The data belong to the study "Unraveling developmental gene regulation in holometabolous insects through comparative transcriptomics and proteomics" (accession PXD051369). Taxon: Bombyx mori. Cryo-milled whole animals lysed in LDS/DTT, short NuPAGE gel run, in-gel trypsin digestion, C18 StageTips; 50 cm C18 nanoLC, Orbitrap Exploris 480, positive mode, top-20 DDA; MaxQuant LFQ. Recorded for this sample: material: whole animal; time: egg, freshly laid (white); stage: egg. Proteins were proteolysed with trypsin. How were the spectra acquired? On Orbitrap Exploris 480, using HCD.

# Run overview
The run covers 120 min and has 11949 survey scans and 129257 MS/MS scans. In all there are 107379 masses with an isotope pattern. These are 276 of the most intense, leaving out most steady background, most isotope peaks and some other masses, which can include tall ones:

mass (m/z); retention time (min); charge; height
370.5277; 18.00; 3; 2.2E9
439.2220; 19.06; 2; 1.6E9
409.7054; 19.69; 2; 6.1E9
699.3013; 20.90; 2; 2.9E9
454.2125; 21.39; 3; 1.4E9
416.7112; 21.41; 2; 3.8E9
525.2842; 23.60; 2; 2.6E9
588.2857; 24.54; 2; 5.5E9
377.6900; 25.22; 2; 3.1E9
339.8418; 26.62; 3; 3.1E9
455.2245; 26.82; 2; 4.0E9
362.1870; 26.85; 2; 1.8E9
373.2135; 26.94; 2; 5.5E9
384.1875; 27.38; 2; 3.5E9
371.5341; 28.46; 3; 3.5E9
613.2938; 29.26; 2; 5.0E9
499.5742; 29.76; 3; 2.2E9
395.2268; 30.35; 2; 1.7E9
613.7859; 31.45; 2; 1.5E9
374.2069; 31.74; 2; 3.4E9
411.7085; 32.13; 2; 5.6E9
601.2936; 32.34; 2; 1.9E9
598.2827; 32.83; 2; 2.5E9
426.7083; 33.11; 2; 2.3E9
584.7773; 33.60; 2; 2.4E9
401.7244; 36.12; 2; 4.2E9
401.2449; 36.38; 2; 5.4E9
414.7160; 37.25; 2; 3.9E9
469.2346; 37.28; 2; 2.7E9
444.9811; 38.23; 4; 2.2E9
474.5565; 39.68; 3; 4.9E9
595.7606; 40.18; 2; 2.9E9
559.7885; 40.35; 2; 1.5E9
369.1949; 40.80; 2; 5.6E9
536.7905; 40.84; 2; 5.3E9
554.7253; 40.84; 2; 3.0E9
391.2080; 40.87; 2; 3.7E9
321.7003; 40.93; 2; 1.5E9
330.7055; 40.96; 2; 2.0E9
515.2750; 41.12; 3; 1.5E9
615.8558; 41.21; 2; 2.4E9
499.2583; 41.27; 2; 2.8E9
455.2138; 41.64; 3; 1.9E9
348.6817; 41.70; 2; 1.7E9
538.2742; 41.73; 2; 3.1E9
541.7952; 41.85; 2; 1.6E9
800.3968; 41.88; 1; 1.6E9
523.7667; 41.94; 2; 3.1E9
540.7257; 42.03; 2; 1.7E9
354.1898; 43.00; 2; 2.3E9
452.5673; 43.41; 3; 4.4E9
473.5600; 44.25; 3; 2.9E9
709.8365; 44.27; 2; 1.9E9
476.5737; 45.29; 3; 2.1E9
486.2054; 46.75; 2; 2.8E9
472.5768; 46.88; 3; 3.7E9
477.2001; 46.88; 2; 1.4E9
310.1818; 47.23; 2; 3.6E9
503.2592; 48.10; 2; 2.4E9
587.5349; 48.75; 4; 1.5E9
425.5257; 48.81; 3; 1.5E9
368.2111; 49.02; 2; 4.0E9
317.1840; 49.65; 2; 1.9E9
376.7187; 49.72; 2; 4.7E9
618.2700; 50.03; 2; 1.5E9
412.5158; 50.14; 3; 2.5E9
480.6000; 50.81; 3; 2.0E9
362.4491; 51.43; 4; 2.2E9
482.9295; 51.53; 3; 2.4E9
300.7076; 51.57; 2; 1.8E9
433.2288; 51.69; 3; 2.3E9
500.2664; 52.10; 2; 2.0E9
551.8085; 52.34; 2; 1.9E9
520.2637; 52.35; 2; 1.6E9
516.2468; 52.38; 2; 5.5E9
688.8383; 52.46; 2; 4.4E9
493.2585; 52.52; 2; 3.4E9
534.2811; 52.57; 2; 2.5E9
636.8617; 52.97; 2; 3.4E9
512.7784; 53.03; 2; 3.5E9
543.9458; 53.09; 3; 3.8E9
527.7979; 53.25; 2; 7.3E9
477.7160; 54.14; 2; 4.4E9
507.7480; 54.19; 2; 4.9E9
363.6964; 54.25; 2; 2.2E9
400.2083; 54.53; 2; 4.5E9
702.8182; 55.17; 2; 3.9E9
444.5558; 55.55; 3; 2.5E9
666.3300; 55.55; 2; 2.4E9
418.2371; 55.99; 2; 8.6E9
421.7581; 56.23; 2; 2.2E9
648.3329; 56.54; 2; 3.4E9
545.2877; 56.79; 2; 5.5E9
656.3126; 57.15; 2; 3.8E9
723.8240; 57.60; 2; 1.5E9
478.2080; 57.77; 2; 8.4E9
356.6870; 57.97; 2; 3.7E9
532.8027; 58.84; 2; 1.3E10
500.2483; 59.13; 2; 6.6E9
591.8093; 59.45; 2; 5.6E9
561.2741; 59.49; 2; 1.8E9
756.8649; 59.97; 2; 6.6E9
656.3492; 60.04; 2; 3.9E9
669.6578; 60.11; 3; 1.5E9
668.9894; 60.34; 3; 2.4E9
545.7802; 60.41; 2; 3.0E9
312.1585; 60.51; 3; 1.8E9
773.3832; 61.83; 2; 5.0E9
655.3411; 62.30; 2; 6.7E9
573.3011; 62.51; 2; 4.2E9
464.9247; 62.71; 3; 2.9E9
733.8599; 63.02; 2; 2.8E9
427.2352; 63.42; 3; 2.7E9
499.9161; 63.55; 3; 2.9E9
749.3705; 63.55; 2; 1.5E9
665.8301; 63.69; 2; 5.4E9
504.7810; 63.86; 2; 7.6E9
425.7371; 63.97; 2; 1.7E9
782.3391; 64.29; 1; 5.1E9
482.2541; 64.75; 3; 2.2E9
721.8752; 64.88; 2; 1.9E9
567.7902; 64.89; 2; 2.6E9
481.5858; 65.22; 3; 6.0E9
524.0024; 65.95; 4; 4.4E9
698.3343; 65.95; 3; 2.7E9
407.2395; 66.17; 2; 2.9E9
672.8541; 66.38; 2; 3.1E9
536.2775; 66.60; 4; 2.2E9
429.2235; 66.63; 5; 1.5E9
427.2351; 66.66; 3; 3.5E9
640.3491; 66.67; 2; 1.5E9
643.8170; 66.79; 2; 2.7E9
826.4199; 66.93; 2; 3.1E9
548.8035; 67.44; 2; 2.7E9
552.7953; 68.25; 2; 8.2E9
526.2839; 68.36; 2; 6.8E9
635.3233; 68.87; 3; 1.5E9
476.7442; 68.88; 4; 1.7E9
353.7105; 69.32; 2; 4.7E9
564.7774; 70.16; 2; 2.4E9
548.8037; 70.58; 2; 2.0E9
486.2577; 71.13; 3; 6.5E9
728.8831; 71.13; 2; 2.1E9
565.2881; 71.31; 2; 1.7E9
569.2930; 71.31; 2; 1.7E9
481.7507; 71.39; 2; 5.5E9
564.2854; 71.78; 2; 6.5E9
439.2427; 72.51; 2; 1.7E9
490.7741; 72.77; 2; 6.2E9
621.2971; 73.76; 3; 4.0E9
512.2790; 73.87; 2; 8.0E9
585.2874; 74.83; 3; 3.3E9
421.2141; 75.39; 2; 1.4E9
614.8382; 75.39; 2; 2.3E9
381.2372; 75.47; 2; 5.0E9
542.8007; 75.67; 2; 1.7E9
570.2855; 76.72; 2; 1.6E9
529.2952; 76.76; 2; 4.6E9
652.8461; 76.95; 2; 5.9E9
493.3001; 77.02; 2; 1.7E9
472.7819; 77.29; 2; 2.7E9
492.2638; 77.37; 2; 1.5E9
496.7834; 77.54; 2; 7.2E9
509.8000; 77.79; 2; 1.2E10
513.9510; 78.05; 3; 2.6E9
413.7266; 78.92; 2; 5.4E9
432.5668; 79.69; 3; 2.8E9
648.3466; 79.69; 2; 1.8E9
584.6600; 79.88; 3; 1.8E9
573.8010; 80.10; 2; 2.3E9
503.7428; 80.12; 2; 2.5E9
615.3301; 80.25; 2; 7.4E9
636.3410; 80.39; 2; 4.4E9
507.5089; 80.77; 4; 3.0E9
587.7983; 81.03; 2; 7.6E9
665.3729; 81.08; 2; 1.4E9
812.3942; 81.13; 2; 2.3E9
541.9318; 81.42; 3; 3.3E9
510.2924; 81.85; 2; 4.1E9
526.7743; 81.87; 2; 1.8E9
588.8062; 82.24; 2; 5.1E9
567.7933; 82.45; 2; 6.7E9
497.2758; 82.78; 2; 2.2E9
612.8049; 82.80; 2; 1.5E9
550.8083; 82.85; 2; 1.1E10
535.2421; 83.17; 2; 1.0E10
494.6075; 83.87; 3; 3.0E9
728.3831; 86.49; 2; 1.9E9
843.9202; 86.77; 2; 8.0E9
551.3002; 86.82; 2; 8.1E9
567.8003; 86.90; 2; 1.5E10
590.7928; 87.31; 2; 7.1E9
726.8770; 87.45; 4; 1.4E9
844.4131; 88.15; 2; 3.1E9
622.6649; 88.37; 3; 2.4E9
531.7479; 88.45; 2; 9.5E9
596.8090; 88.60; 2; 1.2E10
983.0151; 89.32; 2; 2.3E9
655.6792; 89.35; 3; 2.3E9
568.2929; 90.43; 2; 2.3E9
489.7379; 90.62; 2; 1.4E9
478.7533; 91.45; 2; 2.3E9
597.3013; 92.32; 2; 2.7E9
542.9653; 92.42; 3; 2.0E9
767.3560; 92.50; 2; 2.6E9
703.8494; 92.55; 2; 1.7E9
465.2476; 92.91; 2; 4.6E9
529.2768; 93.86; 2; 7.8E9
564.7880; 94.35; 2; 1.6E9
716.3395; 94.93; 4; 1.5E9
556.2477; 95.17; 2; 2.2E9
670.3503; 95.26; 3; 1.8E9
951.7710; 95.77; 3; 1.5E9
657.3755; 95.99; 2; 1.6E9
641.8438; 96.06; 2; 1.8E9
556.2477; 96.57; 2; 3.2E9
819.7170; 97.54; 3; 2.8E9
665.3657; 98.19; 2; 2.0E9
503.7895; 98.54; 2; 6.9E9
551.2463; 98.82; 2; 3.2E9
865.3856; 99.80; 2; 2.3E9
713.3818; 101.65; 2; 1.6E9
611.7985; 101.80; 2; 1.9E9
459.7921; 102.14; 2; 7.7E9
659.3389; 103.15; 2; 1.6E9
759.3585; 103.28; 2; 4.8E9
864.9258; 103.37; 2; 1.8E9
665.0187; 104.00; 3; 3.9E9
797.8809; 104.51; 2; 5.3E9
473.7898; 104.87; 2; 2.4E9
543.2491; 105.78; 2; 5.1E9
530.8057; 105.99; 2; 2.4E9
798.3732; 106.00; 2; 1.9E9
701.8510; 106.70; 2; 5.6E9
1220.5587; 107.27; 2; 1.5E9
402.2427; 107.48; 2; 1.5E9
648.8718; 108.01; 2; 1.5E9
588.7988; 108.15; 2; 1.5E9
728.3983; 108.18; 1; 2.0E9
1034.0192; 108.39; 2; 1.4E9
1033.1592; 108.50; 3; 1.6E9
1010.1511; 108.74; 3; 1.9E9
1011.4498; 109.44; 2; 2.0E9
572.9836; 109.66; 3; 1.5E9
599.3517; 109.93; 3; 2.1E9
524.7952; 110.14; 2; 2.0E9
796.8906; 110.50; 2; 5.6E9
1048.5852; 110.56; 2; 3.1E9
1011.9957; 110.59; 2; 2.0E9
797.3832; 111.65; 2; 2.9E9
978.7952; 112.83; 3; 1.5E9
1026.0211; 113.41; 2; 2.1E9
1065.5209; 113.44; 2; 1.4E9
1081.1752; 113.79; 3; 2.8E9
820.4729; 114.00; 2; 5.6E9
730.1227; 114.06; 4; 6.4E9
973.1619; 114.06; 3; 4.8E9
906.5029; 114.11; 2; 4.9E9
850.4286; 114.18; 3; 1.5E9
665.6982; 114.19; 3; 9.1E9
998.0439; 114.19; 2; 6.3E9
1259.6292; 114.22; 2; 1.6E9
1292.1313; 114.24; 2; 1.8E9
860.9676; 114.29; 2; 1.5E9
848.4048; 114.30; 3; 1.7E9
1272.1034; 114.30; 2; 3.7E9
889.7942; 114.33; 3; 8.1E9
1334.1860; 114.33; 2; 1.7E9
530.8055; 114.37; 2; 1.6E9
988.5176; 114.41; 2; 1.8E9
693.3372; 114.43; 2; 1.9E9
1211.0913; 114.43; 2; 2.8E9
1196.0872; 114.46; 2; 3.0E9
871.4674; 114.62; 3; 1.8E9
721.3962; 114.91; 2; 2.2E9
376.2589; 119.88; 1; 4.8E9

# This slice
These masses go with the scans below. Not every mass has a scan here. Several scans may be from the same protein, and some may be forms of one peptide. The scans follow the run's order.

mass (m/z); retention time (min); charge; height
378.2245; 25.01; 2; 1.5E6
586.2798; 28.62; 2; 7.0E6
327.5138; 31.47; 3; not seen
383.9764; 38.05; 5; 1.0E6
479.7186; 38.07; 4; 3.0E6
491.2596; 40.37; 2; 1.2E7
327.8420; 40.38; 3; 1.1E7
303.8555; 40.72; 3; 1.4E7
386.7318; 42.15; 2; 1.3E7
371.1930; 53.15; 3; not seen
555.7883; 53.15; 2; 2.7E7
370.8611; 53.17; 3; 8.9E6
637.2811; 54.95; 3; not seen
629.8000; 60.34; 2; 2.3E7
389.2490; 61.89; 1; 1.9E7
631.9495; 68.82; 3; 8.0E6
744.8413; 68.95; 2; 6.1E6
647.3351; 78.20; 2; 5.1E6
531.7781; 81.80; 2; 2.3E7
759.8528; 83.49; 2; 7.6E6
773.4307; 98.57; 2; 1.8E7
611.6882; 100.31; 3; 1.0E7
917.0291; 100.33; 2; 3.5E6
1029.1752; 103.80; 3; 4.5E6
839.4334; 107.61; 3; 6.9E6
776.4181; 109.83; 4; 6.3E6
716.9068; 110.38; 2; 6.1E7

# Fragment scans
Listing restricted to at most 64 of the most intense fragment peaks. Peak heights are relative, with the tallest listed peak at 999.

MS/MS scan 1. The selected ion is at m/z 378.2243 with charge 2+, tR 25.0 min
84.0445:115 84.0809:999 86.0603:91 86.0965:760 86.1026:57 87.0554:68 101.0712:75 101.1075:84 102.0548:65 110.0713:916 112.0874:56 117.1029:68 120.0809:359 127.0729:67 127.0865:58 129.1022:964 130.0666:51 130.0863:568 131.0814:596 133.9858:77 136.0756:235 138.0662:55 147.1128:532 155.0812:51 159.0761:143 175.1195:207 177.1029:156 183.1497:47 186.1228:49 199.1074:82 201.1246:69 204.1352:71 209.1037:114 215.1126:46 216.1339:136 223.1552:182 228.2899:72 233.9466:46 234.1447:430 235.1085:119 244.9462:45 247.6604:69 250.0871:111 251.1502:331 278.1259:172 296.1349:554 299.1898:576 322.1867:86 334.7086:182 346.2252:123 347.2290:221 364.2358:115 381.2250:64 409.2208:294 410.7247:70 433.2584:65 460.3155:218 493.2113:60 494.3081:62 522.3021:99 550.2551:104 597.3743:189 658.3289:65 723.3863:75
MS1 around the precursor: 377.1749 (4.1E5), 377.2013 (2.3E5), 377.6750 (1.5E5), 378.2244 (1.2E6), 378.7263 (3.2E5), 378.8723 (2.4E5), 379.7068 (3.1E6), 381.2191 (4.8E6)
Peptide: SAHLLSK
Confidence: almost certain, 99%
Other contenders: -
Source protein: Pyruvate kinase (A0A8R1WK63)
Assigned peaks: 147.1128 (y1), 234.1447 (y2), 347.2290 (y3), 460.3155 (y4), 597.3743 (y5), 299.1898 (y5²⁺), 334.7086 (y6²⁺), 159.0761 (b2), 296.1349 (b3), 409.2208 (b4), 522.3021 (b5), 129.1022 (y1-H2O), 130.0863 (y1-NH3), 216.1339 (y2-H2O), 278.1259 (b3-H2O), 131.0814 (a2), 381.2250 (a4), 494.3081 (a5), 201.1246 (int(LS)), 209.1037 (int(AH)), 223.1552 (int(HL-CO)), 251.1502 (int(HL)), 322.1867 (int(AHL)), 364.2358 (int(HLL)), 84.0809 (immonium K-NH3), 86.0965 (immonium L/I), 101.1075 (immonium K), 110.0713 (immonium H)

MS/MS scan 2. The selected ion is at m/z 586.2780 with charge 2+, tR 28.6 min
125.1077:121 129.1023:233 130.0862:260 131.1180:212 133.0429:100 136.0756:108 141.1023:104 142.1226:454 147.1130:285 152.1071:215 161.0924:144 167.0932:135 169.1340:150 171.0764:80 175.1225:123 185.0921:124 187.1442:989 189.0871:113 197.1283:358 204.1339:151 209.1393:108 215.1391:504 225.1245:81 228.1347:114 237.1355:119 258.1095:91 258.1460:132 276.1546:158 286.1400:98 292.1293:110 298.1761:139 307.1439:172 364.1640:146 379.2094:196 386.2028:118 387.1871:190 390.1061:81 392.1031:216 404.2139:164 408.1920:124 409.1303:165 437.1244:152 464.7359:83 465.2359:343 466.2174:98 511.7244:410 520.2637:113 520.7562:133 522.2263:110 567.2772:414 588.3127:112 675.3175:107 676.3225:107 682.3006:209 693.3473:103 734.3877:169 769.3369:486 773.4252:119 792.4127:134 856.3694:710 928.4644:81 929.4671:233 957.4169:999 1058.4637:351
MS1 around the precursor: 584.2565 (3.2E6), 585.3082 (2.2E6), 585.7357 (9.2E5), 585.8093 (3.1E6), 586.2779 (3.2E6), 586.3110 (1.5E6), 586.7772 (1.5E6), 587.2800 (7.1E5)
Peptide: LTTSSDYQEK
Confidence: almost certain, 99%
Other contenders: -
Source protein: Pyruvate kinase (A0A8R1WK63)
Assigned peaks: 147.1130 (y1), 276.1546 (y2), 404.2139 (y3), 567.2772 (y4), 682.3006 (y5), 769.3369 (y6), 856.3694 (y7), 957.4169 (y8), 1058.4637 (y9), 215.1391 (b2), 129.1023 (y1-H2O), 130.0862 (y1-NH3), 258.1460 (y2-H2O), 386.2028 (y3-H2O), 387.1871 (y3-NH3), 197.1283 (b2-H2O), 298.1761 (b3-H2O), 187.1442 (a2), 161.0924 (int(TS-CO)), 171.0764 (int(TS-H2O)), 189.0871 (int(TS)), 258.1095 (int(QE)), 292.1293 (int(YQ)), 136.0756 (immonium Y)

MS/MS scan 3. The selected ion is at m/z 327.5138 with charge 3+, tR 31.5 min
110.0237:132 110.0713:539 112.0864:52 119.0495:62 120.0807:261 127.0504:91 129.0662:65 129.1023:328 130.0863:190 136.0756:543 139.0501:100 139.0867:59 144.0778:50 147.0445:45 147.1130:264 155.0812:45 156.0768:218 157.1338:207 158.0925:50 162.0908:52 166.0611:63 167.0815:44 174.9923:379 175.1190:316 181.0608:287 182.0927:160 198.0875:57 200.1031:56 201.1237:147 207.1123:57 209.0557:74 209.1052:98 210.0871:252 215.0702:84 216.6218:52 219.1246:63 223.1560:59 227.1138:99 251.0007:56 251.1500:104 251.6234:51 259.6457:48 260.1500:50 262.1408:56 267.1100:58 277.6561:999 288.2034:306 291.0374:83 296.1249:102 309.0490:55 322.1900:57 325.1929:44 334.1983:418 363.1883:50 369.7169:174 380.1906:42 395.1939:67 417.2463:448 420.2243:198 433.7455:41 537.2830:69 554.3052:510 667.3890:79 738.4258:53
Peptide: NGAALHEIR
Confidence: almost certain, 99%
Other contenders: -
Source protein: Pyruvate kinase (A0A8R1WK63)
Assigned peaks: 175.1190 (y1), 288.2034 (y2), 417.2463 (y3), 554.3052 (y4), 277.6561 (y4²⁺), 667.3890 (y5), 334.1983 (y5²⁺), 738.4258 (y6), 369.7169 (y6²⁺), 433.7455 (y8²⁺), 158.0925 (y1-NH3), 537.2830 (y4-NH3), 325.1929 (y5-H2O²⁺), 395.1939 (b8-NH3²⁺), 144.0778 (a2), 129.0662 (int(GA)), 200.1031 (int(GAA)), 223.1560 (int(LH-CO)), 251.1500 (int(LH)), 267.1100 (int(HE)), 322.1900 (int(ALH)), 380.1906 (int(LHE)), 110.0713 (immonium H), 112.0864 (immonium R-NH3)

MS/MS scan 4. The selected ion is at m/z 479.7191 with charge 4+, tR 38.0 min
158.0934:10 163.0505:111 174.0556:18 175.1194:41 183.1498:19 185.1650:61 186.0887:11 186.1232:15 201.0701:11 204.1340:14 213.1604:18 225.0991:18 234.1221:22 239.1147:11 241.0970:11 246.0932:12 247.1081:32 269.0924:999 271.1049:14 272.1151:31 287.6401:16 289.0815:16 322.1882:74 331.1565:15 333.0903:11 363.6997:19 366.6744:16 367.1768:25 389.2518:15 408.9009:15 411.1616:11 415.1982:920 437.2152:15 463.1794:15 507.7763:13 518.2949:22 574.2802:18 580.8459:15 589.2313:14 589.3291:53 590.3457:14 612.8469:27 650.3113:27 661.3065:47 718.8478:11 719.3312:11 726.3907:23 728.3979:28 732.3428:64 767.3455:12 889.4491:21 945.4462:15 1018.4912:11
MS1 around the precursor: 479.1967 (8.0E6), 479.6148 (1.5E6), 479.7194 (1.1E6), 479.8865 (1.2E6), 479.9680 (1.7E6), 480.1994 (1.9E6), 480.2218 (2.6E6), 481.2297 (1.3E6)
Peptide: MNFSHGSHEYHAETIR
Confidence: highly likely, 90%
Other contenders: -
Source protein: Pyruvate kinase (A0A8R1WK63)
Assigned peaks: 175.1194 (y1), 389.2518 (y3), 518.2949 (y4), 589.3291 (y5), 726.3907 (y6), 363.6997 (y6²⁺), 889.4491 (y7), 1018.4912 (y8), 650.3113 (y11²⁺), 718.8478 (y12²⁺), 246.0932 (b2), 158.0934 (y1-NH3), 186.1232 (y3-H2O²⁺)

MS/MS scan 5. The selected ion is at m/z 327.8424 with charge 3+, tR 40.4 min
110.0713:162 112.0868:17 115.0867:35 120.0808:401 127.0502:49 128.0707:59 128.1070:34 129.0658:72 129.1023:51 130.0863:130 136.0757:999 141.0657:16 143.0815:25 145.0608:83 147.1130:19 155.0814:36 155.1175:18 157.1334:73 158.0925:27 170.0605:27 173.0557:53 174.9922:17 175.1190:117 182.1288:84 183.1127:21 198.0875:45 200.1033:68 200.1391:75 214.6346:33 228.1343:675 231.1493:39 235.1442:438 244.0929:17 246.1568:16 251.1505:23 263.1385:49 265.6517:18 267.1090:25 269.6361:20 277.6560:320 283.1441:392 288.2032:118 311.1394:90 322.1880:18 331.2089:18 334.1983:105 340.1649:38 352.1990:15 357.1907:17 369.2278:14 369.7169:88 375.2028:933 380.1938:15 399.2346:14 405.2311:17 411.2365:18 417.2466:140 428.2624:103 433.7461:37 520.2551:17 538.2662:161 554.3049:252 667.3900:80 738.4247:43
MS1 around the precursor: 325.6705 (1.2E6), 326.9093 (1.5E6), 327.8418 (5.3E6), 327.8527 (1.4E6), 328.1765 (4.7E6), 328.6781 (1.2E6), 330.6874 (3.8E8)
Compared with scan 3, this peptide measures about 0.99 Da heavier. The peaks in common include that scan's y3, y4, y4²⁺, y5, y5²⁺, y6, y6²⁺ and y8²⁺.
Peptide: N(deam)GAALHEIR
Confidence: almost certain, 99%
Other contenders: -
Source protein: Pyruvate kinase (A0A8R1WK63)
Assigned peaks: 175.1190 (y1), 288.2032 (y2), 417.2466 (y3), 554.3049 (y4), 277.6560 (y4²⁺), 667.3900 (y5), 334.1983 (y5²⁺), 738.4247 (y6), 369.7169 (y6²⁺), 405.2311 (y7²⁺), 433.7461 (y8²⁺), 173.0557 (b2), 244.0929 (b3), 158.0925 (y1-NH3), 399.2346 (y3-H2O), 145.0608 (a2), 200.1033 (int(GAA)), 322.1880 (int(ALH)), 380.1938 (int(LHE)), 110.0713 (immonium H), 112.0868 (immonium R-NH3)

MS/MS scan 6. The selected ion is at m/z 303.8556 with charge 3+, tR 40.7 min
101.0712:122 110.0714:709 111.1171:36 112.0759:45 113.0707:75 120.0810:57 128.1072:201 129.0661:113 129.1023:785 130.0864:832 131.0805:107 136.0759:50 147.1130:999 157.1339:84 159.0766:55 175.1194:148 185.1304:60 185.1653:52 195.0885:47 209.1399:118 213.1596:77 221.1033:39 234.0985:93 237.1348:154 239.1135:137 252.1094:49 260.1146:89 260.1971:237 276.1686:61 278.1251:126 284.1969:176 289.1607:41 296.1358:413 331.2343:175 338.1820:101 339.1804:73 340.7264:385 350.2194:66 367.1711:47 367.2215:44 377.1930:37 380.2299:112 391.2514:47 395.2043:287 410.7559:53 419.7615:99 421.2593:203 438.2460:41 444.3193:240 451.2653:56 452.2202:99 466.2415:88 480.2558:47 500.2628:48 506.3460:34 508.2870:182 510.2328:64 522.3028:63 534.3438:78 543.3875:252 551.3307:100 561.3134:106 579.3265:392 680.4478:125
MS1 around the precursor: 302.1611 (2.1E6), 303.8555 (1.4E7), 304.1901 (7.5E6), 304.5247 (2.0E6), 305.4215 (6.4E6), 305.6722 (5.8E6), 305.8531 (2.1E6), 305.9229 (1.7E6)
Peptide: AGTHVLAIK
Confidence: almost certain, 99%
Other contenders: -
Source protein: Pyruvate carboxylase (A0A8R1WHX8)
Assigned peaks: 147.1130 (y1), 260.1971 (y2), 331.2343 (y3), 444.3193 (y4), 543.3875 (y5), 680.4478 (y6), 340.7264 (y6²⁺), 391.2514 (y7²⁺), 419.7615 (y8²⁺), 129.0661 (b2), 367.1711 (b4), 466.2415 (b5), 579.3265 (b6), 129.1023 (y1-H2O), 130.0864 (y1-NH3), 410.7559 (y8-H2O²⁺), 561.3134 (b6-H2O), 101.0712 (a2), 339.1804 (a4), 438.2460 (a5), 551.3307 (a6), 131.0805 (int(GT-CO)), 157.1339 (int(LA-CO)), 159.0766 (int(GT)), 185.1304 (int(LA)), 185.1653 (int(VL-CO)), 209.1399 (int(HV-CO)), 213.1596 (int(VL)), 221.1033 (int(TH-H2O)), 237.1348 (int(HV)), 239.1135 (int(TH)), 278.1251 (int(GTH-H2O)), 284.1969 (int(VLA)), 296.1358 (int(GTH)), 338.1820 (int(THV)), 350.2194 (int(HVL)), 395.2043 (int(GTHV)), 421.2593 (int(HVLA)), 451.2653 (int(THVL)), 110.0714 (immonium H)

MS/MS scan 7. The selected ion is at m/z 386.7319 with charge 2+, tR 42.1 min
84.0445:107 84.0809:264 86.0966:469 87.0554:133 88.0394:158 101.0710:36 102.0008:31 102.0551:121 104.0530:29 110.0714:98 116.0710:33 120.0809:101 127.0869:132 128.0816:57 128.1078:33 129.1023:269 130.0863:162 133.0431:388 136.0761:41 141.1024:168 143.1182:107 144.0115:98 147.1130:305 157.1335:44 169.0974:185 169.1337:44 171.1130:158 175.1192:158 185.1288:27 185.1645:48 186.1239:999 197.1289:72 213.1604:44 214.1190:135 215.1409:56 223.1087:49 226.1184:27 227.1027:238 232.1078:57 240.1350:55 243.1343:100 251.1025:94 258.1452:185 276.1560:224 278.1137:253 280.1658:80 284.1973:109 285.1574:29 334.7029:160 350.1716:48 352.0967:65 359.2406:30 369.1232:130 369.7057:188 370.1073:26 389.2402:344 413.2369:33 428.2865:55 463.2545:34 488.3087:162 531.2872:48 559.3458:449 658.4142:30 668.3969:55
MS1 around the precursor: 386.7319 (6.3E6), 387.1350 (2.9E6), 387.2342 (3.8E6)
Peptide: NVAVLEK
Confidence: highly likely, 95%
Other contenders: -
Source protein: Pyruvate kinase (A0A8R1WK63)
Assigned peaks: 147.1130 (y1), 276.1560 (y2), 389.2402 (y3), 488.3087 (y4), 559.3458 (y5), 658.4142 (y6), 214.1190 (b2), 285.1574 (b3), 129.1023 (y1-H2O), 130.0863 (y1-NH3), 258.1452 (y2-H2O), 87.0554 (a1), 186.1239 (a2), 143.1182 (int(VA-CO)), 171.1130 (int(VA)), 185.1645 (int(VL-CO)), 213.1604 (int(VL)), 215.1409 (int(LE-CO)), 243.1343 (int(LE)), 284.1973 (int(AVL)), 413.2369 (int(AVLE)), 84.0445 (immonium E-H2O), 84.0809 (immonium K-NH3), 86.0966 (immonium L/I), 102.0551 (immonium E)

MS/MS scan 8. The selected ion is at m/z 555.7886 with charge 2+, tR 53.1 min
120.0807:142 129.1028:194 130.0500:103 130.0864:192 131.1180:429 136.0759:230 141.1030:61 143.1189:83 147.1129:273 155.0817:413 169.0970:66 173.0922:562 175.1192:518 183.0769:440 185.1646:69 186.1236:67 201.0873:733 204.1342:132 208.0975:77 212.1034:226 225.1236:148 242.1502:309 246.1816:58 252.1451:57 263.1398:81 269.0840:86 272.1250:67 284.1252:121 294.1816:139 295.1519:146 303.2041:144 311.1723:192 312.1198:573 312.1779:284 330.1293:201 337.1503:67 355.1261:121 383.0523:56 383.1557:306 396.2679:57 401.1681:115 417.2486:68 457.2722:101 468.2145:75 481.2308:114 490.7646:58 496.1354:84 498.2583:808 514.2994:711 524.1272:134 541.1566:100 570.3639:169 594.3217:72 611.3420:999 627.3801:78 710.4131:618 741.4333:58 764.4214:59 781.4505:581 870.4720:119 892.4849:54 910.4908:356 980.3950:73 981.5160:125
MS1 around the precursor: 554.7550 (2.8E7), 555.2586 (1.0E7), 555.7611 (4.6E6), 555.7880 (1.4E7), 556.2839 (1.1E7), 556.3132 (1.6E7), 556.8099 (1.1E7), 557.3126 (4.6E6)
Peptide: EAEAVIWHR
Confidence: almost certain, 99%
Other contenders: -
Source protein: Pyruvate kinase (A0A8R1WK63)
Assigned peaks: 175.1192 (y1), 312.1779 (y2), 498.2583 (y3), 611.3420 (y4), 710.4131 (y5), 781.4505 (y6), 910.4908 (y7), 201.0873 (b2), 330.1293 (b3), 401.1681 (b4), 295.1519 (y2-NH3), 481.2308 (y3-NH3), 594.3217 (y4-NH3), 764.4214 (y6-NH3), 892.4849 (y7-H2O), 183.0769 (b2-H2O), 312.1198 (b3-H2O), 383.1557 (b4-H2O), 173.0922 (a2), 272.1250 (int(AEA))

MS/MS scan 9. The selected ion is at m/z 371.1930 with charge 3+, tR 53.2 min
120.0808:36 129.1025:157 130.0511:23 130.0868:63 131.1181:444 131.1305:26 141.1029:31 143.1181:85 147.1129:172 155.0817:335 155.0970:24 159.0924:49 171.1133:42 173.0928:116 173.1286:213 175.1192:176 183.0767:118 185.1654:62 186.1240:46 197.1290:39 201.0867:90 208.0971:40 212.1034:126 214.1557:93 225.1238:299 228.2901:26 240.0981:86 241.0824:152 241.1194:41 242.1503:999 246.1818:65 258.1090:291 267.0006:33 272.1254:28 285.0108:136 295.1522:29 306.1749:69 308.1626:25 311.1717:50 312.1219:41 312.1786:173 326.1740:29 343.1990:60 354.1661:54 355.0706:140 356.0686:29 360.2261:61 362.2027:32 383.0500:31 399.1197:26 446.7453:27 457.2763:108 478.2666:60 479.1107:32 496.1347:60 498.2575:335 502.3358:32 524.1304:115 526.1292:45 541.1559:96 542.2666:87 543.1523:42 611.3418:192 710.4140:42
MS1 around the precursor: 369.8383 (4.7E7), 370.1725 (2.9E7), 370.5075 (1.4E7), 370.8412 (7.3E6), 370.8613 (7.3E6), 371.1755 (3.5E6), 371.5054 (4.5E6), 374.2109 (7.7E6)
Peptide: EAEAVIWHR at M+1
Confidence: highly likely, 90%
Other contenders: -
Source protein: Pyruvate kinase (A0A8R1WK63)
Assigned peaks: 175.1192 (y1), 312.1786 (y2), 498.2575 (y3), 611.3418 (y4), 306.1749 (y4²⁺), 710.4140 (y5), 201.0867 (b2), 295.1522 (y2-NH3), 241.1194 (y3-NH3²⁺), 446.7453 (y7-H2O²⁺), 183.0767 (b2-H2O), 312.1219 (b3-H2O), 173.0928 (a2), 272.1254 (int(AEA)), 159.0924 (immonium W)

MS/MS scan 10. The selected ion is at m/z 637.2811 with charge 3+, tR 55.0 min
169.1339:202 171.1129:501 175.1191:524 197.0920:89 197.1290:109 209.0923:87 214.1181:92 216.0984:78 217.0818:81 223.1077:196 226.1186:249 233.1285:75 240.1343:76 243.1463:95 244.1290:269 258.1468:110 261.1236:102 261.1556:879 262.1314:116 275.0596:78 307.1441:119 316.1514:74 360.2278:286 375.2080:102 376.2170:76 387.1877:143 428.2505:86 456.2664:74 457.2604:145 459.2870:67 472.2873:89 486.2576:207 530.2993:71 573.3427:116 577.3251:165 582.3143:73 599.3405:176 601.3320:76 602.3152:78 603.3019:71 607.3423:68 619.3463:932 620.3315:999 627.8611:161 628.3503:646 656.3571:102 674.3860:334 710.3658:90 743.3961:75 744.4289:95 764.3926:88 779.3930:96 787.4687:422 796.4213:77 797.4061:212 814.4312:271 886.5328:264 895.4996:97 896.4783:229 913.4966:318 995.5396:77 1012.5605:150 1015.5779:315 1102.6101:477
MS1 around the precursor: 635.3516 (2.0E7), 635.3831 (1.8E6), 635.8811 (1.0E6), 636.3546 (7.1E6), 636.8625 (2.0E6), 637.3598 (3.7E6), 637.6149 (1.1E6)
Peptide: GDYPVEC(cam)VHTM(ox)ANIC(cam)K
Confidence: about even, 60%
Other contenders: something else [about even, 40%]
Source protein: Pyruvate kinase (A0A8R1WK63), if the peptide is right
Assigned peaks: 307.1441 (y2)

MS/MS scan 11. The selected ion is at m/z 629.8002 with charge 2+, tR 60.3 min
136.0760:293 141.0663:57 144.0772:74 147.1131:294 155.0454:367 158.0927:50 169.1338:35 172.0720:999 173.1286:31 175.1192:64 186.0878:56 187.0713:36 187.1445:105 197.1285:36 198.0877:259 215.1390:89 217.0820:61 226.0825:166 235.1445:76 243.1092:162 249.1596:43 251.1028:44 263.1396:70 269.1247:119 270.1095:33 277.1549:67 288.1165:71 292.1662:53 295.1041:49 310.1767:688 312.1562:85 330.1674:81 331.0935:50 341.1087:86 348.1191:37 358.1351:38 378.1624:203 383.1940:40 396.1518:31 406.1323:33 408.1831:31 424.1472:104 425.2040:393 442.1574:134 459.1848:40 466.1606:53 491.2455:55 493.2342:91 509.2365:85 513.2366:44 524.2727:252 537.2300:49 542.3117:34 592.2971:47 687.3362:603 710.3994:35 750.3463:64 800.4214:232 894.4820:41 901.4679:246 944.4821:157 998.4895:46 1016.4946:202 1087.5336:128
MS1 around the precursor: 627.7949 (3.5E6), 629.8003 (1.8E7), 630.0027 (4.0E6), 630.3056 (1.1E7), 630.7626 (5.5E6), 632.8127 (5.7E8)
Peptide: GNADTIYVDYK
Confidence: almost certain, 99%
Other contenders: -
Source protein: Pyruvate kinase (A0A8R1WK63)
Assigned peaks: 147.1131 (y1), 310.1767 (y2), 425.2040 (y3), 524.2727 (y4), 687.3362 (y5), 800.4214 (y6), 901.4679 (y7), 1016.4946 (y8), 1087.5336 (y9), 172.0720 (b2), 243.1092 (b3), 358.1351 (b4), 459.1848 (b5), 292.1662 (y2-H2O), 998.4895 (y8-H2O), 155.0454 (b2-NH3), 226.0825 (b3-NH3), 341.1087 (b4-NH3), 442.1574 (b5-NH3), 144.0772 (a2), 158.0927 (int(NA-CO)), 186.0878 (int(NA)), 187.0713 (int(AD)), 187.1445 (int(TI-CO)), 197.1285 (int(TI-H2O)), 215.1390 (int(TI)), 217.0820 (int(DT)), 235.1445 (int(YV-CO)), 249.1596 (int(IY-CO)), 263.1396 (int(YV)), 277.1549 (int(IY)), 312.1562 (int(DTI-H2O)), 330.1674 (int(DTI)), 136.0760 (immonium Y)

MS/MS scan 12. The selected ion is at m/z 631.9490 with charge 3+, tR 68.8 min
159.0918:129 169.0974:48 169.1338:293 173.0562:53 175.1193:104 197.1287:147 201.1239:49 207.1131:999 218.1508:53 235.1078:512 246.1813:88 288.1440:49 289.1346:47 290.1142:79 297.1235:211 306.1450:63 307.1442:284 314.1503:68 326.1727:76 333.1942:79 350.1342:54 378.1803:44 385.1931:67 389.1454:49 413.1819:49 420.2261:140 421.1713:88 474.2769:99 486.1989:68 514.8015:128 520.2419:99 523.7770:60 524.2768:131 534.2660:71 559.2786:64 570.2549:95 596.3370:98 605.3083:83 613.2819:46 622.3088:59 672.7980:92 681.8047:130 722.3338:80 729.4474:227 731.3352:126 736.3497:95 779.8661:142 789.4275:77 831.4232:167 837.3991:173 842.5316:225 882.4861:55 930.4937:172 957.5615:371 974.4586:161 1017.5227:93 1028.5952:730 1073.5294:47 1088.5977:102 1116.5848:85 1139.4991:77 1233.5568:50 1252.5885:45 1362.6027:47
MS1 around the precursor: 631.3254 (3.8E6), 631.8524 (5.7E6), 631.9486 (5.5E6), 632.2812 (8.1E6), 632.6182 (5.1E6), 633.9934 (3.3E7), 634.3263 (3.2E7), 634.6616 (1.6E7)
Peptide: GDYPVEC(cam)VHTMANIC(cam)K
Confidence: almost certain, 99%
Other contenders: -
Source protein: Pyruvate kinase (A0A8R1WK63)
Assigned peaks: 307.1442 (y2), 420.2261 (y3), 534.2660 (y4), 605.3083 (y5), 736.3497 (y6), 837.3991 (y7), 974.4586 (y8), 1073.5294 (y9), 1233.5568 (y10), 1362.6027 (y11), 681.8047 (y11²⁺), 731.3352 (y12²⁺), 779.8661 (y13²⁺), 520.2419 (y13³⁺), 173.0562 (b2), 289.1346 (y2-H2O), 290.1142 (y2-NH3), 672.7980 (y11-H2O²⁺), 722.3338 (y12-H2O²⁺), 326.1727 (int(PVE))
Likely co-fragmented peptide: AYADLVRPMVK (2+, m/z 631.85): 235.1078 (b2), 246.1813 (y2), 306.1450 (b3), 421.1713 (b4), 474.2769 (y4), 729.4474 (y6), 789.4275 (b7), 842.5316 (y7), 957.5615 (y8), 1017.5227 (b9), 1028.5952 (y9), 1116.5848 (b10)

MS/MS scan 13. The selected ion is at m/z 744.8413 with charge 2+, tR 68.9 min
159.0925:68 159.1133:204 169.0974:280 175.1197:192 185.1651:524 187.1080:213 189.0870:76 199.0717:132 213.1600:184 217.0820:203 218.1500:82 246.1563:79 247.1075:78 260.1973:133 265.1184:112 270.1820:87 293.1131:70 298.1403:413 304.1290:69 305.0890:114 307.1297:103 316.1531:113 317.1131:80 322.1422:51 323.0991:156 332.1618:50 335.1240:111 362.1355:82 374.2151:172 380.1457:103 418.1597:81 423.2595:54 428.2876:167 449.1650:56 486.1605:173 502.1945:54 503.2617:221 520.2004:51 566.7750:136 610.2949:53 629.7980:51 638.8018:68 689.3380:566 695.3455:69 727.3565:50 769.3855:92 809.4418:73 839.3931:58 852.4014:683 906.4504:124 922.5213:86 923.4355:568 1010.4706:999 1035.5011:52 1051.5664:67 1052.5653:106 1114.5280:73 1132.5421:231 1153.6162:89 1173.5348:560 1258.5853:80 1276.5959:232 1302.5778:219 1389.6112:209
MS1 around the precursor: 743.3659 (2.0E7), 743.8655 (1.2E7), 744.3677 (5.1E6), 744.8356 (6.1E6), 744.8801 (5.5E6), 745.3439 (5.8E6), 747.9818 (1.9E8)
Peptide: VSEYSAYWEQAR
Confidence: almost certain, 99%
Other contenders: -
Source protein: Pyruvate carboxylase (A0A8R1WHX8)
Assigned peaks: 175.1197 (y1), 246.1563 (y2), 374.2151 (y3), 503.2617 (y4), 689.3380 (y5), 852.4014 (y6), 923.4355 (y7), 1010.4706 (y8), 1173.5348 (y9), 1302.5778 (y10), 1389.6112 (y11), 187.1080 (b2), 316.1531 (b3), 169.0974 (b2-H2O), 298.1403 (b3-H2O), 159.1133 (a2), 189.0870 (int(SE-CO)), 199.0717 (int(SE-H2O)), 217.0820 (int(SE)), 265.1184 (int(EY-CO)), 293.1131 (int(EY)), 304.1290 (int(YSA-H2O)), 322.1422 (int(YSA)), 362.1355 (int(SEY-H2O)), 380.1457 (int(SEY)), 159.0925 (immonium W)

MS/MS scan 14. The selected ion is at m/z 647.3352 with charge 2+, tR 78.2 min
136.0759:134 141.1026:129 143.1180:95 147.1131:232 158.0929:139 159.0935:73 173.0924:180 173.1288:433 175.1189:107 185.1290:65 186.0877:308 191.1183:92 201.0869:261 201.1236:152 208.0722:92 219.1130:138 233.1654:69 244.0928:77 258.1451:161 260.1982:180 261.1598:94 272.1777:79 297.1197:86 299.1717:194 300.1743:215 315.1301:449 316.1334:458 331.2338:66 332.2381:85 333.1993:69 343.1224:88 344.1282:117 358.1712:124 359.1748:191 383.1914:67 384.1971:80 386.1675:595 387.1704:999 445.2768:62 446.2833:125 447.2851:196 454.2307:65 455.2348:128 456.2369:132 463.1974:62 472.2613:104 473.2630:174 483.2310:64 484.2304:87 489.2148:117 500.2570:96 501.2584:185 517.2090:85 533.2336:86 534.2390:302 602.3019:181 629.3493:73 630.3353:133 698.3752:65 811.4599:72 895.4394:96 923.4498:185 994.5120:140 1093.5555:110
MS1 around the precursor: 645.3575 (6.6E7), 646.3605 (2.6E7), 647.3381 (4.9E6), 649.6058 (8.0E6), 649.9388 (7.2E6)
Peptide: SLGLGSQFEEVK
Confidence: less likely, 35%
Other contenders: something else [more likely than not, 65%]
Source protein: Pyruvate carboxylase (A0A8R1WHX8), if the peptide is right
Assigned peaks: 147.1131 (y1), 923.4498 (y8), 1093.5555 (y10), 201.1236 (b2), 258.1451 (b3), 173.1288 (a2)

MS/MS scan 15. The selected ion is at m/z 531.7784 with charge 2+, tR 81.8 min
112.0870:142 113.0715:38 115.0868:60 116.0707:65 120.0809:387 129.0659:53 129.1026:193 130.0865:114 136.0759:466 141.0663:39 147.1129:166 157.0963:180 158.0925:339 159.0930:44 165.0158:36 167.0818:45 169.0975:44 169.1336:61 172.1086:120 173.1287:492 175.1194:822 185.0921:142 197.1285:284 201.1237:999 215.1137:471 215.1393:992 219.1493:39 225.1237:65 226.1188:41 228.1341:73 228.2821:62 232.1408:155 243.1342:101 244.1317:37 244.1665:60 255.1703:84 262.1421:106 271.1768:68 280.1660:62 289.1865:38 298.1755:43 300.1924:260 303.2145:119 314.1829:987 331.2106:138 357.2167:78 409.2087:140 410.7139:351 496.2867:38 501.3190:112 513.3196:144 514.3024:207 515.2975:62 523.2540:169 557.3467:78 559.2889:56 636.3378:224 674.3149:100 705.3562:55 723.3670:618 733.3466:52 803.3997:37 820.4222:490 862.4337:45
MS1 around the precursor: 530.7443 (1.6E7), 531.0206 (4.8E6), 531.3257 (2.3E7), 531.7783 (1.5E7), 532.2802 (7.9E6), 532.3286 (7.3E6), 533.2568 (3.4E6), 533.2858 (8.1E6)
Peptide: ELPSLNFDK
Confidence: almost certain, 99%
Other contenders: -
Source protein: Pyruvate carboxylase (A0A8R1WHX8)
Assigned peaks: 147.1129 (y1), 262.1421 (y2), 409.2087 (y3), 523.2540 (y4), 636.3378 (y5), 723.3670 (y6), 820.4222 (y7), 410.7139 (y7²⁺), 243.1342 (b2), 129.1026 (y1-H2O), 130.0865 (y1-NH3), 244.1317 (y2-H2O), 705.3562 (y6-H2O), 803.3997 (y7-NH3), 225.1237 (b2-H2O), 215.1393 (a2), 280.1660 (int(LPS-H2O)), 298.1755 (int(LPS)), 559.2889 (int(PSLNF)), 674.3149 (int(PSLNFD)), 120.0809 (immonium F)

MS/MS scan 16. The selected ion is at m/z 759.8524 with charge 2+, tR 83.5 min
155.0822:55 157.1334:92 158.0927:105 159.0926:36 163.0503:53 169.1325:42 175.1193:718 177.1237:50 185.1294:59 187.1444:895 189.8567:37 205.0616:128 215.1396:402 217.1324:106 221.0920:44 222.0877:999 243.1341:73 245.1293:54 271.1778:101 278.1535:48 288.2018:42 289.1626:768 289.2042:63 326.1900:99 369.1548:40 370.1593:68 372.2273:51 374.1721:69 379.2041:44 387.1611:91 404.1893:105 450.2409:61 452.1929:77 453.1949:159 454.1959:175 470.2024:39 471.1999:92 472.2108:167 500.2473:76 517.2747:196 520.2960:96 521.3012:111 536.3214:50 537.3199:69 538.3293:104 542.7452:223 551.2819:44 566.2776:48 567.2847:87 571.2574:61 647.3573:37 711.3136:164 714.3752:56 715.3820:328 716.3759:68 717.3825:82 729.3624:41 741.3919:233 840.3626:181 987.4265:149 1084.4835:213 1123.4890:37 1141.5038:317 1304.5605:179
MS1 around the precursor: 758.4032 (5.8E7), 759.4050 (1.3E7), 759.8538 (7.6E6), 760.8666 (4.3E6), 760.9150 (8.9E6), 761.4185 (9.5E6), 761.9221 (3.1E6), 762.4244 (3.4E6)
Peptide: TLYGPFEC(cam)TATMK
Confidence: almost certain, 99%
Other contenders: -
Source protein: Pyruvate carboxylase (A0A8R1WHX8)
Assigned peaks: 278.1535 (y2), 379.2041 (y3), 450.2409 (y4), 551.2819 (y5), 711.3136 (y6), 840.3626 (y7), 987.4265 (y8), 1084.4835 (y9), 542.7452 (y9²⁺), 1141.5038 (y10), 571.2574 (y10²⁺), 1304.5605 (y11), 215.1396 (b2), 1123.4890 (y10-H2O), 187.1444 (a2), 374.1721 (int(PFE))

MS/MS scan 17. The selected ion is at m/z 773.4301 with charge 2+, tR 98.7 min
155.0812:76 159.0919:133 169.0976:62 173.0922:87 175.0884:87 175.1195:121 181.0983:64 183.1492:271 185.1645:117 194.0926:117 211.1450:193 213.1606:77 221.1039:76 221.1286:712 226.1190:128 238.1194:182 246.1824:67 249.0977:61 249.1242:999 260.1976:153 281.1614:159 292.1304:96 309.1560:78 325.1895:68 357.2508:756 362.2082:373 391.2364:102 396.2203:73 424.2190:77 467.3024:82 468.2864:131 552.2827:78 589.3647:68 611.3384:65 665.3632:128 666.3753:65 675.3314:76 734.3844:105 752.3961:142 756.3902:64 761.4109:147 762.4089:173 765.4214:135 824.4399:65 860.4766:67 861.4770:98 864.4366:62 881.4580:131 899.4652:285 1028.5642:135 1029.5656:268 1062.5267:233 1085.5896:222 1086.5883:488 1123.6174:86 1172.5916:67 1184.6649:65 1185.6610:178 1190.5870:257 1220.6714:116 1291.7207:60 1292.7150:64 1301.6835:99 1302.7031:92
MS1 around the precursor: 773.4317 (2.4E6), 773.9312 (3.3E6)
Peptide: TFLVGPAVGDTIEVK
Confidence: almost certain, 99%
Other contenders: -
Source protein: Pyruvate carboxylase (A0A8R1WHX8)
Assigned peaks: 246.1824 (y2), 589.3647 (y5), 761.4109 (y7), 860.4766 (y8), 1028.5642 (y10), 1085.5896 (y11), 1184.6649 (y12), 249.1242 (b2), 362.2082 (b3), 221.1286 (a2), 226.1190 (int(GPA)), 325.1895 (int(VGPA))

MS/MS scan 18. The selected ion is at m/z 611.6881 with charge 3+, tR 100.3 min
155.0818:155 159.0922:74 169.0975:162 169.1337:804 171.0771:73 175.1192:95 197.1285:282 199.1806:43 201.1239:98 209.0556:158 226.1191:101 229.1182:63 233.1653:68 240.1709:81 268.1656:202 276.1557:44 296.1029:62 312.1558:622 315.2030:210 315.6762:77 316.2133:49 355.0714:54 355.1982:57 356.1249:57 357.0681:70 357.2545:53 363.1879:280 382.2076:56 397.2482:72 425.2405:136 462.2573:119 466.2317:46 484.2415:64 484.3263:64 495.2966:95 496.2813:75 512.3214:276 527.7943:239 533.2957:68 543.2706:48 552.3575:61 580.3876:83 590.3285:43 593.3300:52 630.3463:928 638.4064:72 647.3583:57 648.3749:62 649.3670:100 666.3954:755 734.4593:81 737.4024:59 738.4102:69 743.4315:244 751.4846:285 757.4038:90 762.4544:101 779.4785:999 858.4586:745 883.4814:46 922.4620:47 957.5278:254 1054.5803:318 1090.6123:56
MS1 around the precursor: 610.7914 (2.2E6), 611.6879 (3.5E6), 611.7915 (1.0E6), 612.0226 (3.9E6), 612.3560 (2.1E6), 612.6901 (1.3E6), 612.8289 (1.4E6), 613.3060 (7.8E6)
Peptide: KGVNLPGIPVDLPAVSEK
Confidence: almost certain, 99%
Other contenders: -
Source protein: Pyruvate kinase (A0A8R1WK63)
Assigned peaks: 276.1557 (y2), 363.1879 (y3), 462.2573 (y4), 533.2957 (y5), 630.3463 (y6), 315.6762 (y6²⁺), 743.4315 (y7), 858.4586 (y8), 957.5278 (y9), 1054.5803 (y10), 527.7943 (y10²⁺), 512.3214 (b5), 666.3954 (b7), 779.4785 (b8), 169.0975 (b2-NH3), 268.1656 (b3-NH3), 382.2076 (b4-NH3), 495.2966 (b5-NH3), 649.3670 (b7-NH3), 762.4544 (b8-NH3), 484.3263 (a5), 751.4846 (a8), 155.0818 (int(PG)), 169.1337 (int(PV-CO)), 197.1285 (int(PV)), 201.1239 (int(DL-CO)), 229.1182 (int(DL)), 312.1558 (int(PVD)), 355.1982 (int(PAVS)), 425.2405 (int(IPVD)), 484.2415 (int(PAVSE)), 593.3300 (int(PVDLPA))

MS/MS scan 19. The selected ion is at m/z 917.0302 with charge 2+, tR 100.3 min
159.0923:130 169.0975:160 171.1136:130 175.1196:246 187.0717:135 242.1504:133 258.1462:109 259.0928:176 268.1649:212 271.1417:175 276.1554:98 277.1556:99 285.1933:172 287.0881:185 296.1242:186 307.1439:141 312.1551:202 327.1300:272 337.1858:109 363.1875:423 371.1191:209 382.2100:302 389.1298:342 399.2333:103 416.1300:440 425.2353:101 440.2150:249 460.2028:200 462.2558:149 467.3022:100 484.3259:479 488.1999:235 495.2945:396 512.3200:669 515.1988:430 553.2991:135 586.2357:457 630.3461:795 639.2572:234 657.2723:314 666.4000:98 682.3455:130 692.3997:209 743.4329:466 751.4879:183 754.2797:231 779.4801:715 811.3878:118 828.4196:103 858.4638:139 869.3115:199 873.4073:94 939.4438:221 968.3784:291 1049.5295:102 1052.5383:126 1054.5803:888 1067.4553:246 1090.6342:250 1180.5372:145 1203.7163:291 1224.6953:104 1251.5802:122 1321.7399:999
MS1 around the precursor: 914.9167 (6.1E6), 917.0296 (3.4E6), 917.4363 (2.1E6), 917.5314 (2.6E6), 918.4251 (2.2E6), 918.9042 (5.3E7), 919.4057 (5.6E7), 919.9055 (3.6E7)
The same neutral mass as scan 18, in a different charge state and at about the same time. The peaks in common include scan 18's b8, y2, y3, y4, y6, y7, y8 and y10.
Peptide: KGVNLPGIPVDLPAVSEK
Confidence: almost certain, 99%
Other contenders: -
Source protein: Pyruvate kinase (A0A8R1WK63)
Assigned peaks: 276.1554 (y2), 363.1875 (y3), 462.2558 (y4), 630.3461 (y6), 743.4329 (y7), 858.4638 (y8), 1054.5803 (y10), 1224.6953 (y12), 1321.7399 (y13), 285.1933 (b3), 399.2333 (b4), 512.3200 (b5), 666.4000 (b7), 779.4801 (b8), 1090.6342 (b11), 1203.7163 (b12), 258.1462 (y2-H2O), 169.0975 (b2-NH3), 268.1649 (b3-NH3), 382.2100 (b4-NH3), 495.2945 (b5-NH3), 484.3259 (a5), 751.4879 (a8), 171.1136 (int(GI)), 271.1417 (int(GVN)), 312.1551 (int(PVD))

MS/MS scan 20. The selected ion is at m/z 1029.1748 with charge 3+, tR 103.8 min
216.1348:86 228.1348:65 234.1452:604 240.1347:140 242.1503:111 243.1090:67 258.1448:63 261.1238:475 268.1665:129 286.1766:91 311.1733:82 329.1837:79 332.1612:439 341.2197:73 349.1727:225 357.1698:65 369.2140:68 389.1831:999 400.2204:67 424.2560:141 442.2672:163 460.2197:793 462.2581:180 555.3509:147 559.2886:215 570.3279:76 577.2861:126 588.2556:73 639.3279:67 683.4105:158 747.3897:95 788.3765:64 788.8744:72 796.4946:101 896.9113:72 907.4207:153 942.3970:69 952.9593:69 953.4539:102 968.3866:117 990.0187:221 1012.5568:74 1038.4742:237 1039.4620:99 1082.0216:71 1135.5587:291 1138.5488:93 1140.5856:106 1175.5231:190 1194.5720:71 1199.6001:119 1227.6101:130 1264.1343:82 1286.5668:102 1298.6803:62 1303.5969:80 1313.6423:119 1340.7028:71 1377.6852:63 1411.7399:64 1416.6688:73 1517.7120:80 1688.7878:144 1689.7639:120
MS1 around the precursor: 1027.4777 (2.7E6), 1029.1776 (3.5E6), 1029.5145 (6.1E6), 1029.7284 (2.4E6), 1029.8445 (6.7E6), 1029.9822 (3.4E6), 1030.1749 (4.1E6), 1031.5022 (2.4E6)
Peptide: (ac)-AFAGAVEKPTVANVGSQLQHMC(cam)GLDIDSK
Confidence: almost certain, 99%
Other contenders: -
Source protein: Pyruvate kinase (A0A8R1WK63)
Assigned peaks: 234.1452 (y2), 349.1727 (y3), 462.2581 (y4), 577.2861 (y5), 747.3897 (y7), 907.4207 (y8), 1175.5231 (y10), 1416.6688 (y12), 1688.7878 (y15), 1135.5587 (y21²⁺), 1199.6001 (y22²⁺), 1264.1343 (y23²⁺), 1313.6423 (y24²⁺), 1377.6852 (y26²⁺), 261.1238 (b2), 332.1612 (b3), 389.1831 (b4), 460.2197 (b5), 559.2886 (b6), 1298.6803 (b13), 216.1348 (y2-H2O), 1286.5668 (y11-NH3), 228.1348 (int(GAV)), 240.1347 (int(EK-H2O)), 242.1503 (int(QL)), 258.1448 (int(EK)), 311.1733 (int(SQL-H2O)), 329.1837 (int(SQL)), 369.2140 (int(PTVA))

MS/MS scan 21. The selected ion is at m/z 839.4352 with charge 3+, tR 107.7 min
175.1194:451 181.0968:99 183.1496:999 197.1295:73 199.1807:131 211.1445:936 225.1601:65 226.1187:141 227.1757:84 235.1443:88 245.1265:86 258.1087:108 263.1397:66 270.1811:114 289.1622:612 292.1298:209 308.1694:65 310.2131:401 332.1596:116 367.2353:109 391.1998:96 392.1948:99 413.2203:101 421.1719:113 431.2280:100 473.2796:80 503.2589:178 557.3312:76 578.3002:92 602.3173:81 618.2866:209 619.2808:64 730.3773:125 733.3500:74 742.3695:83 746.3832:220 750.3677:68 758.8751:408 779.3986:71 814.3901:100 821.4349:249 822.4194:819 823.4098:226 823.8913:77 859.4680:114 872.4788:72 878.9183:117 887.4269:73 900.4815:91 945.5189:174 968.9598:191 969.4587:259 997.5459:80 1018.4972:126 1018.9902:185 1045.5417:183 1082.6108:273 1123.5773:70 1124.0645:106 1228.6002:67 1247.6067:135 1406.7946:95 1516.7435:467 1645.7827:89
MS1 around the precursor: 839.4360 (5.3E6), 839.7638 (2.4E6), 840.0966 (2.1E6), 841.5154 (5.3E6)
Peptide: GVLPIVYQEPTASDWLKDVDNR at M+1
Confidence: almost certain, 99%
Other contenders: -
Source protein: Pyruvate kinase (A0A8R1WK63)
Assigned peaks: 175.1194 (y1), 289.1622 (y2), 503.2589 (y4), 618.2866 (y5), 746.3832 (y6), 859.4680 (y7), 1045.5417 (y8), 1247.6067 (y10), 1516.7435 (y13), 758.8751 (y13²⁺), 1645.7827 (y14), 887.4269 (y15²⁺), 968.9598 (y16²⁺), 1018.4972 (y17²⁺), 270.1811 (b3), 367.2353 (b4), 750.3677 (y13-NH3²⁺), 814.3901 (y14-H2O²⁺), 878.9183 (y15-NH3²⁺), 310.2131 (int(VLP)), 391.1998 (int(VYQ)), 421.1719 (int(YQE)), 473.2796 (int(PIVY)), 730.3773 (int(PIVYQE)), 969.4587 (y16²⁺ isotope), 1018.9902 (y17²⁺ isotope)

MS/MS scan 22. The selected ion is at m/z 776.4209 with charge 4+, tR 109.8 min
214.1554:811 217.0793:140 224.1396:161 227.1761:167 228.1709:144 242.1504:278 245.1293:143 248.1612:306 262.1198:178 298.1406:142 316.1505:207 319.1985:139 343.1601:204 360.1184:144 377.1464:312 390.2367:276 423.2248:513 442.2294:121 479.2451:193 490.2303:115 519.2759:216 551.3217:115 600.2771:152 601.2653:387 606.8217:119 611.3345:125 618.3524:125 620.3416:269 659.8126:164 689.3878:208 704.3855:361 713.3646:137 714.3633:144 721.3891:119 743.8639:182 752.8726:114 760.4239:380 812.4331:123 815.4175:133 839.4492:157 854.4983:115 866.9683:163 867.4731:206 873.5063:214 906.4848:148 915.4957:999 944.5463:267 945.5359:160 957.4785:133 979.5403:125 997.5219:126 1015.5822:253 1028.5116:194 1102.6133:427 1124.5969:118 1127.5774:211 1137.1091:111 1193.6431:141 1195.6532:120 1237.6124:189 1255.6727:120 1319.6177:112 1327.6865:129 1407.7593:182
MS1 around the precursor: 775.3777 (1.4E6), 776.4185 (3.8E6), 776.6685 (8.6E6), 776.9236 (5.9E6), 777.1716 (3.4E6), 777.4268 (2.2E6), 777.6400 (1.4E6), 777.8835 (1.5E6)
Peptide: QLFNDLVSEVKPPIDPAHSAAIAAVEAATK
Confidence: almost certain, 99%
Other contenders: -
Source protein: Pyruvate kinase (A0A8R1WK63)
Assigned peaks: 248.1612 (y2), 319.1985 (y3), 390.2367 (y4), 519.2759 (y5), 618.3524 (y6), 689.3878 (y7), 760.4239 (y8), 873.5063 (y9), 944.5463 (y10), 1015.5822 (y11), 1102.6133 (y12), 620.3416 (y13²⁺), 1407.7593 (y15), 704.3855 (y15²⁺), 866.9683 (y18²⁺), 915.4957 (y19²⁺), 979.5403 (y20²⁺), 1137.1091 (y23²⁺), 867.4731 (y26³⁺), 242.1504 (b2), 611.3345 (y13-H2O²⁺), 906.4848 (y19-H2O²⁺), 224.1396 (b2-H2O), 600.2771 (b5-H2O), 601.2653 (b5-NH3), 713.3646 (b6-H2O), 812.4331 (b7-H2O), 1028.5116 (b9-H2O), 1127.5774 (b10-H2O), 1255.6727 (b11-H2O), 839.4492 (b15-H2O²⁺), 214.1554 (a2), 228.1709 (int(VK)), 262.1198 (int(FN)), 298.1406 (int(VSE-H2O)), 316.1505 (int(VSE)), 343.1601 (int(NDL)), 377.1464 (int(FND)), 423.2248 (int(PPID)), 442.2294 (int(NDLV)), 490.2303 (int(LFND))

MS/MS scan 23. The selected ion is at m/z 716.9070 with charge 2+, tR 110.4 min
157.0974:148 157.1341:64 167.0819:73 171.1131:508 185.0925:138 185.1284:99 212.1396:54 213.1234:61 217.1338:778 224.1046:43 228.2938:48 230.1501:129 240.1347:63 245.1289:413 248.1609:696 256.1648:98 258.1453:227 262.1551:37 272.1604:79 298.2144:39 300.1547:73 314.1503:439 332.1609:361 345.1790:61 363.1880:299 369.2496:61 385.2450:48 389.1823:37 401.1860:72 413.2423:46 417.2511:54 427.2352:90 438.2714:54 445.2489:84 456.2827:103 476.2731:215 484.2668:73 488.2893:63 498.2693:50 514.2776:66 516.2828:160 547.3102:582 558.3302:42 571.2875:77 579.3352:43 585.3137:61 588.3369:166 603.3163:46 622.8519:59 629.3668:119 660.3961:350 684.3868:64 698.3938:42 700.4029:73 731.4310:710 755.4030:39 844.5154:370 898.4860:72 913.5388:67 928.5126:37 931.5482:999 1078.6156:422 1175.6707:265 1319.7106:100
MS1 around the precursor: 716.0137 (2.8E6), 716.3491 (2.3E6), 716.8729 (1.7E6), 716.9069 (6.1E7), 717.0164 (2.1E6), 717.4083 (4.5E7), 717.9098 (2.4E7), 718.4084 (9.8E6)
Peptide: LGSPFSLAIALDTK
Confidence: almost certain, 99%
Other contenders: -
Source protein: Pyruvate kinase (A0A8R1WK63)
Assigned peaks: 248.1609 (y2), 363.1880 (y3), 476.2731 (y4), 547.3102 (y5), 660.3961 (y6), 731.4310 (y7), 844.5154 (y8), 931.5482 (y9), 1078.6156 (y10), 1175.6707 (y11), 588.3369 (y11²⁺), 171.1131 (b2), 258.1453 (b3), 345.1790 (y3-H2O), 913.5388 (y9-H2O), 579.3352 (y11-H2O²⁺), 622.8519 (y12-H2O²⁺), 240.1347 (b3-H2O), 571.2875 (b6-H2O), 755.4030 (b8-H2O), 230.1501 (a3), 157.0974 (int(SP-CO)), 157.1341 (int(LA-CO)), 167.0819 (int(SP-H2O)), 185.0925 (int(SP)), 185.1284 (int(LA)), 217.1338 (int(PF-CO)), 245.1289 (int(PF)), 256.1648 (int(AIA)), 272.1604 (int(SLA)), 298.2144 (int(LAI)), 300.1547 (int(ALD)), 314.1503 (int(SPF-H2O)), 332.1609 (int(SPF)), 369.2496 (int(LAIA)), 385.2450 (int(SLAI)), 389.1823 (int(GSPF)), 413.2423 (int(IALD)), 445.2489 (int(PFSL)), 516.2828 (int(PFSLA)), 629.3668 (int(PFSLAI))

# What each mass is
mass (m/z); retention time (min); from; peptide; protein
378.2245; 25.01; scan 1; SAHLLSK; Pyruvate kinase (A0A8R1WK63)
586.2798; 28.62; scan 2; LTTSSDYQEK; Pyruvate kinase (A0A8R1WK63)
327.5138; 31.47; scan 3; NGAALHEIR; Pyruvate kinase (A0A8R1WK63)
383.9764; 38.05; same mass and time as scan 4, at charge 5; MNFSHGSHEYHAETIR; Pyruvate kinase (A0A8R1WK63)
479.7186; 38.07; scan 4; MNFSHGSHEYHAETIR; Pyruvate kinase (A0A8R1WK63)
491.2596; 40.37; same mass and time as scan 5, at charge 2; N(deam)GAALHEIR; Pyruvate kinase (A0A8R1WK63)
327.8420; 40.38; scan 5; N(deam)GAALHEIR; Pyruvate kinase (A0A8R1WK63)
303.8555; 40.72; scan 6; AGTHVLAIK; Pyruvate carboxylase (A0A8R1WHX8)
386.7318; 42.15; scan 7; NVAVLEK; Pyruvate kinase (A0A8R1WK63)
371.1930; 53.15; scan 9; EAEAVIWHR at M+1; Pyruvate kinase (A0A8R1WK63)
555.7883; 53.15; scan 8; EAEAVIWHR; Pyruvate kinase (A0A8R1WK63)
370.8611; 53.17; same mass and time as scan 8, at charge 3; EAEAVIWHR; Pyruvate kinase (A0A8R1WK63)
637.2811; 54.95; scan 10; GDYPVEC(cam)VHTM(ox)ANIC(cam)K (uncertain); Pyruvate kinase (A0A8R1WK63), if the peptide is right
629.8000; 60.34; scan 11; GNADTIYVDYK; Pyruvate kinase (A0A8R1WK63)
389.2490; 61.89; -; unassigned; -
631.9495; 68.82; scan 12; GDYPVEC(cam)VHTMANIC(cam)K; Pyruvate kinase (A0A8R1WK63)
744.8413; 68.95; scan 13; VSEYSAYWEQAR; Pyruvate carboxylase (A0A8R1WHX8)
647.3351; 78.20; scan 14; SLGLGSQFEEVK (only a guess); Pyruvate carboxylase (A0A8R1WHX8), if the peptide is right
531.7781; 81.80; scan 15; ELPSLNFDK; Pyruvate carboxylase (A0A8R1WHX8)
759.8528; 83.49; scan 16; TLYGPFEC(cam)TATMK; Pyruvate carboxylase (A0A8R1WHX8)
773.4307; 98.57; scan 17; TFLVGPAVGDTIEVK; Pyruvate carboxylase (A0A8R1WHX8)
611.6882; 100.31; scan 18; KGVNLPGIPVDLPAVSEK; Pyruvate kinase (A0A8R1WK63)
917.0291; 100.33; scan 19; KGVNLPGIPVDLPAVSEK; Pyruvate kinase (A0A8R1WK63)
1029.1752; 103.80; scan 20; (ac)-AFAGAVEKPTVANVGSQLQHMC(cam)GLDIDSK; Pyruvate kinase (A0A8R1WK63)
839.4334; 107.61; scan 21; GVLPIVYQEPTASDWLKDVDNR at M+1; Pyruvate kinase (A0A8R1WK63)
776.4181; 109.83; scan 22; QLFNDLVSEVKPPIDPAHSAAIAAVEAATK; Pyruvate kinase (A0A8R1WK63)
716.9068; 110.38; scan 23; LGSPFSLAIALDTK; Pyruvate kinase (A0A8R1WK63)

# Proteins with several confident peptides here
- Scans 1, 2, 3, 4, 5, 7, 8, 9, 11, 12, 18, 19, 20, 21, 22 and 23: 13 peptides of Pyruvate kinase (A0A8R1WK63). These scans cover residues 2-30, 49-55, 66-81, 94-107, 134-154, 199-216, 239-247, 360-414, 429-435 and 460-481 of its 523 residues. Scan 10 may belong here too.
- Scans 6, 13, 15, 16 and 17: 5 peptides of Pyruvate carboxylase (A0A8R1WHX8). These scans cover residues 754-762, 852-876, 1002-1010 and 1057-1071 of its 1199 residues. Scan 14 may belong here too.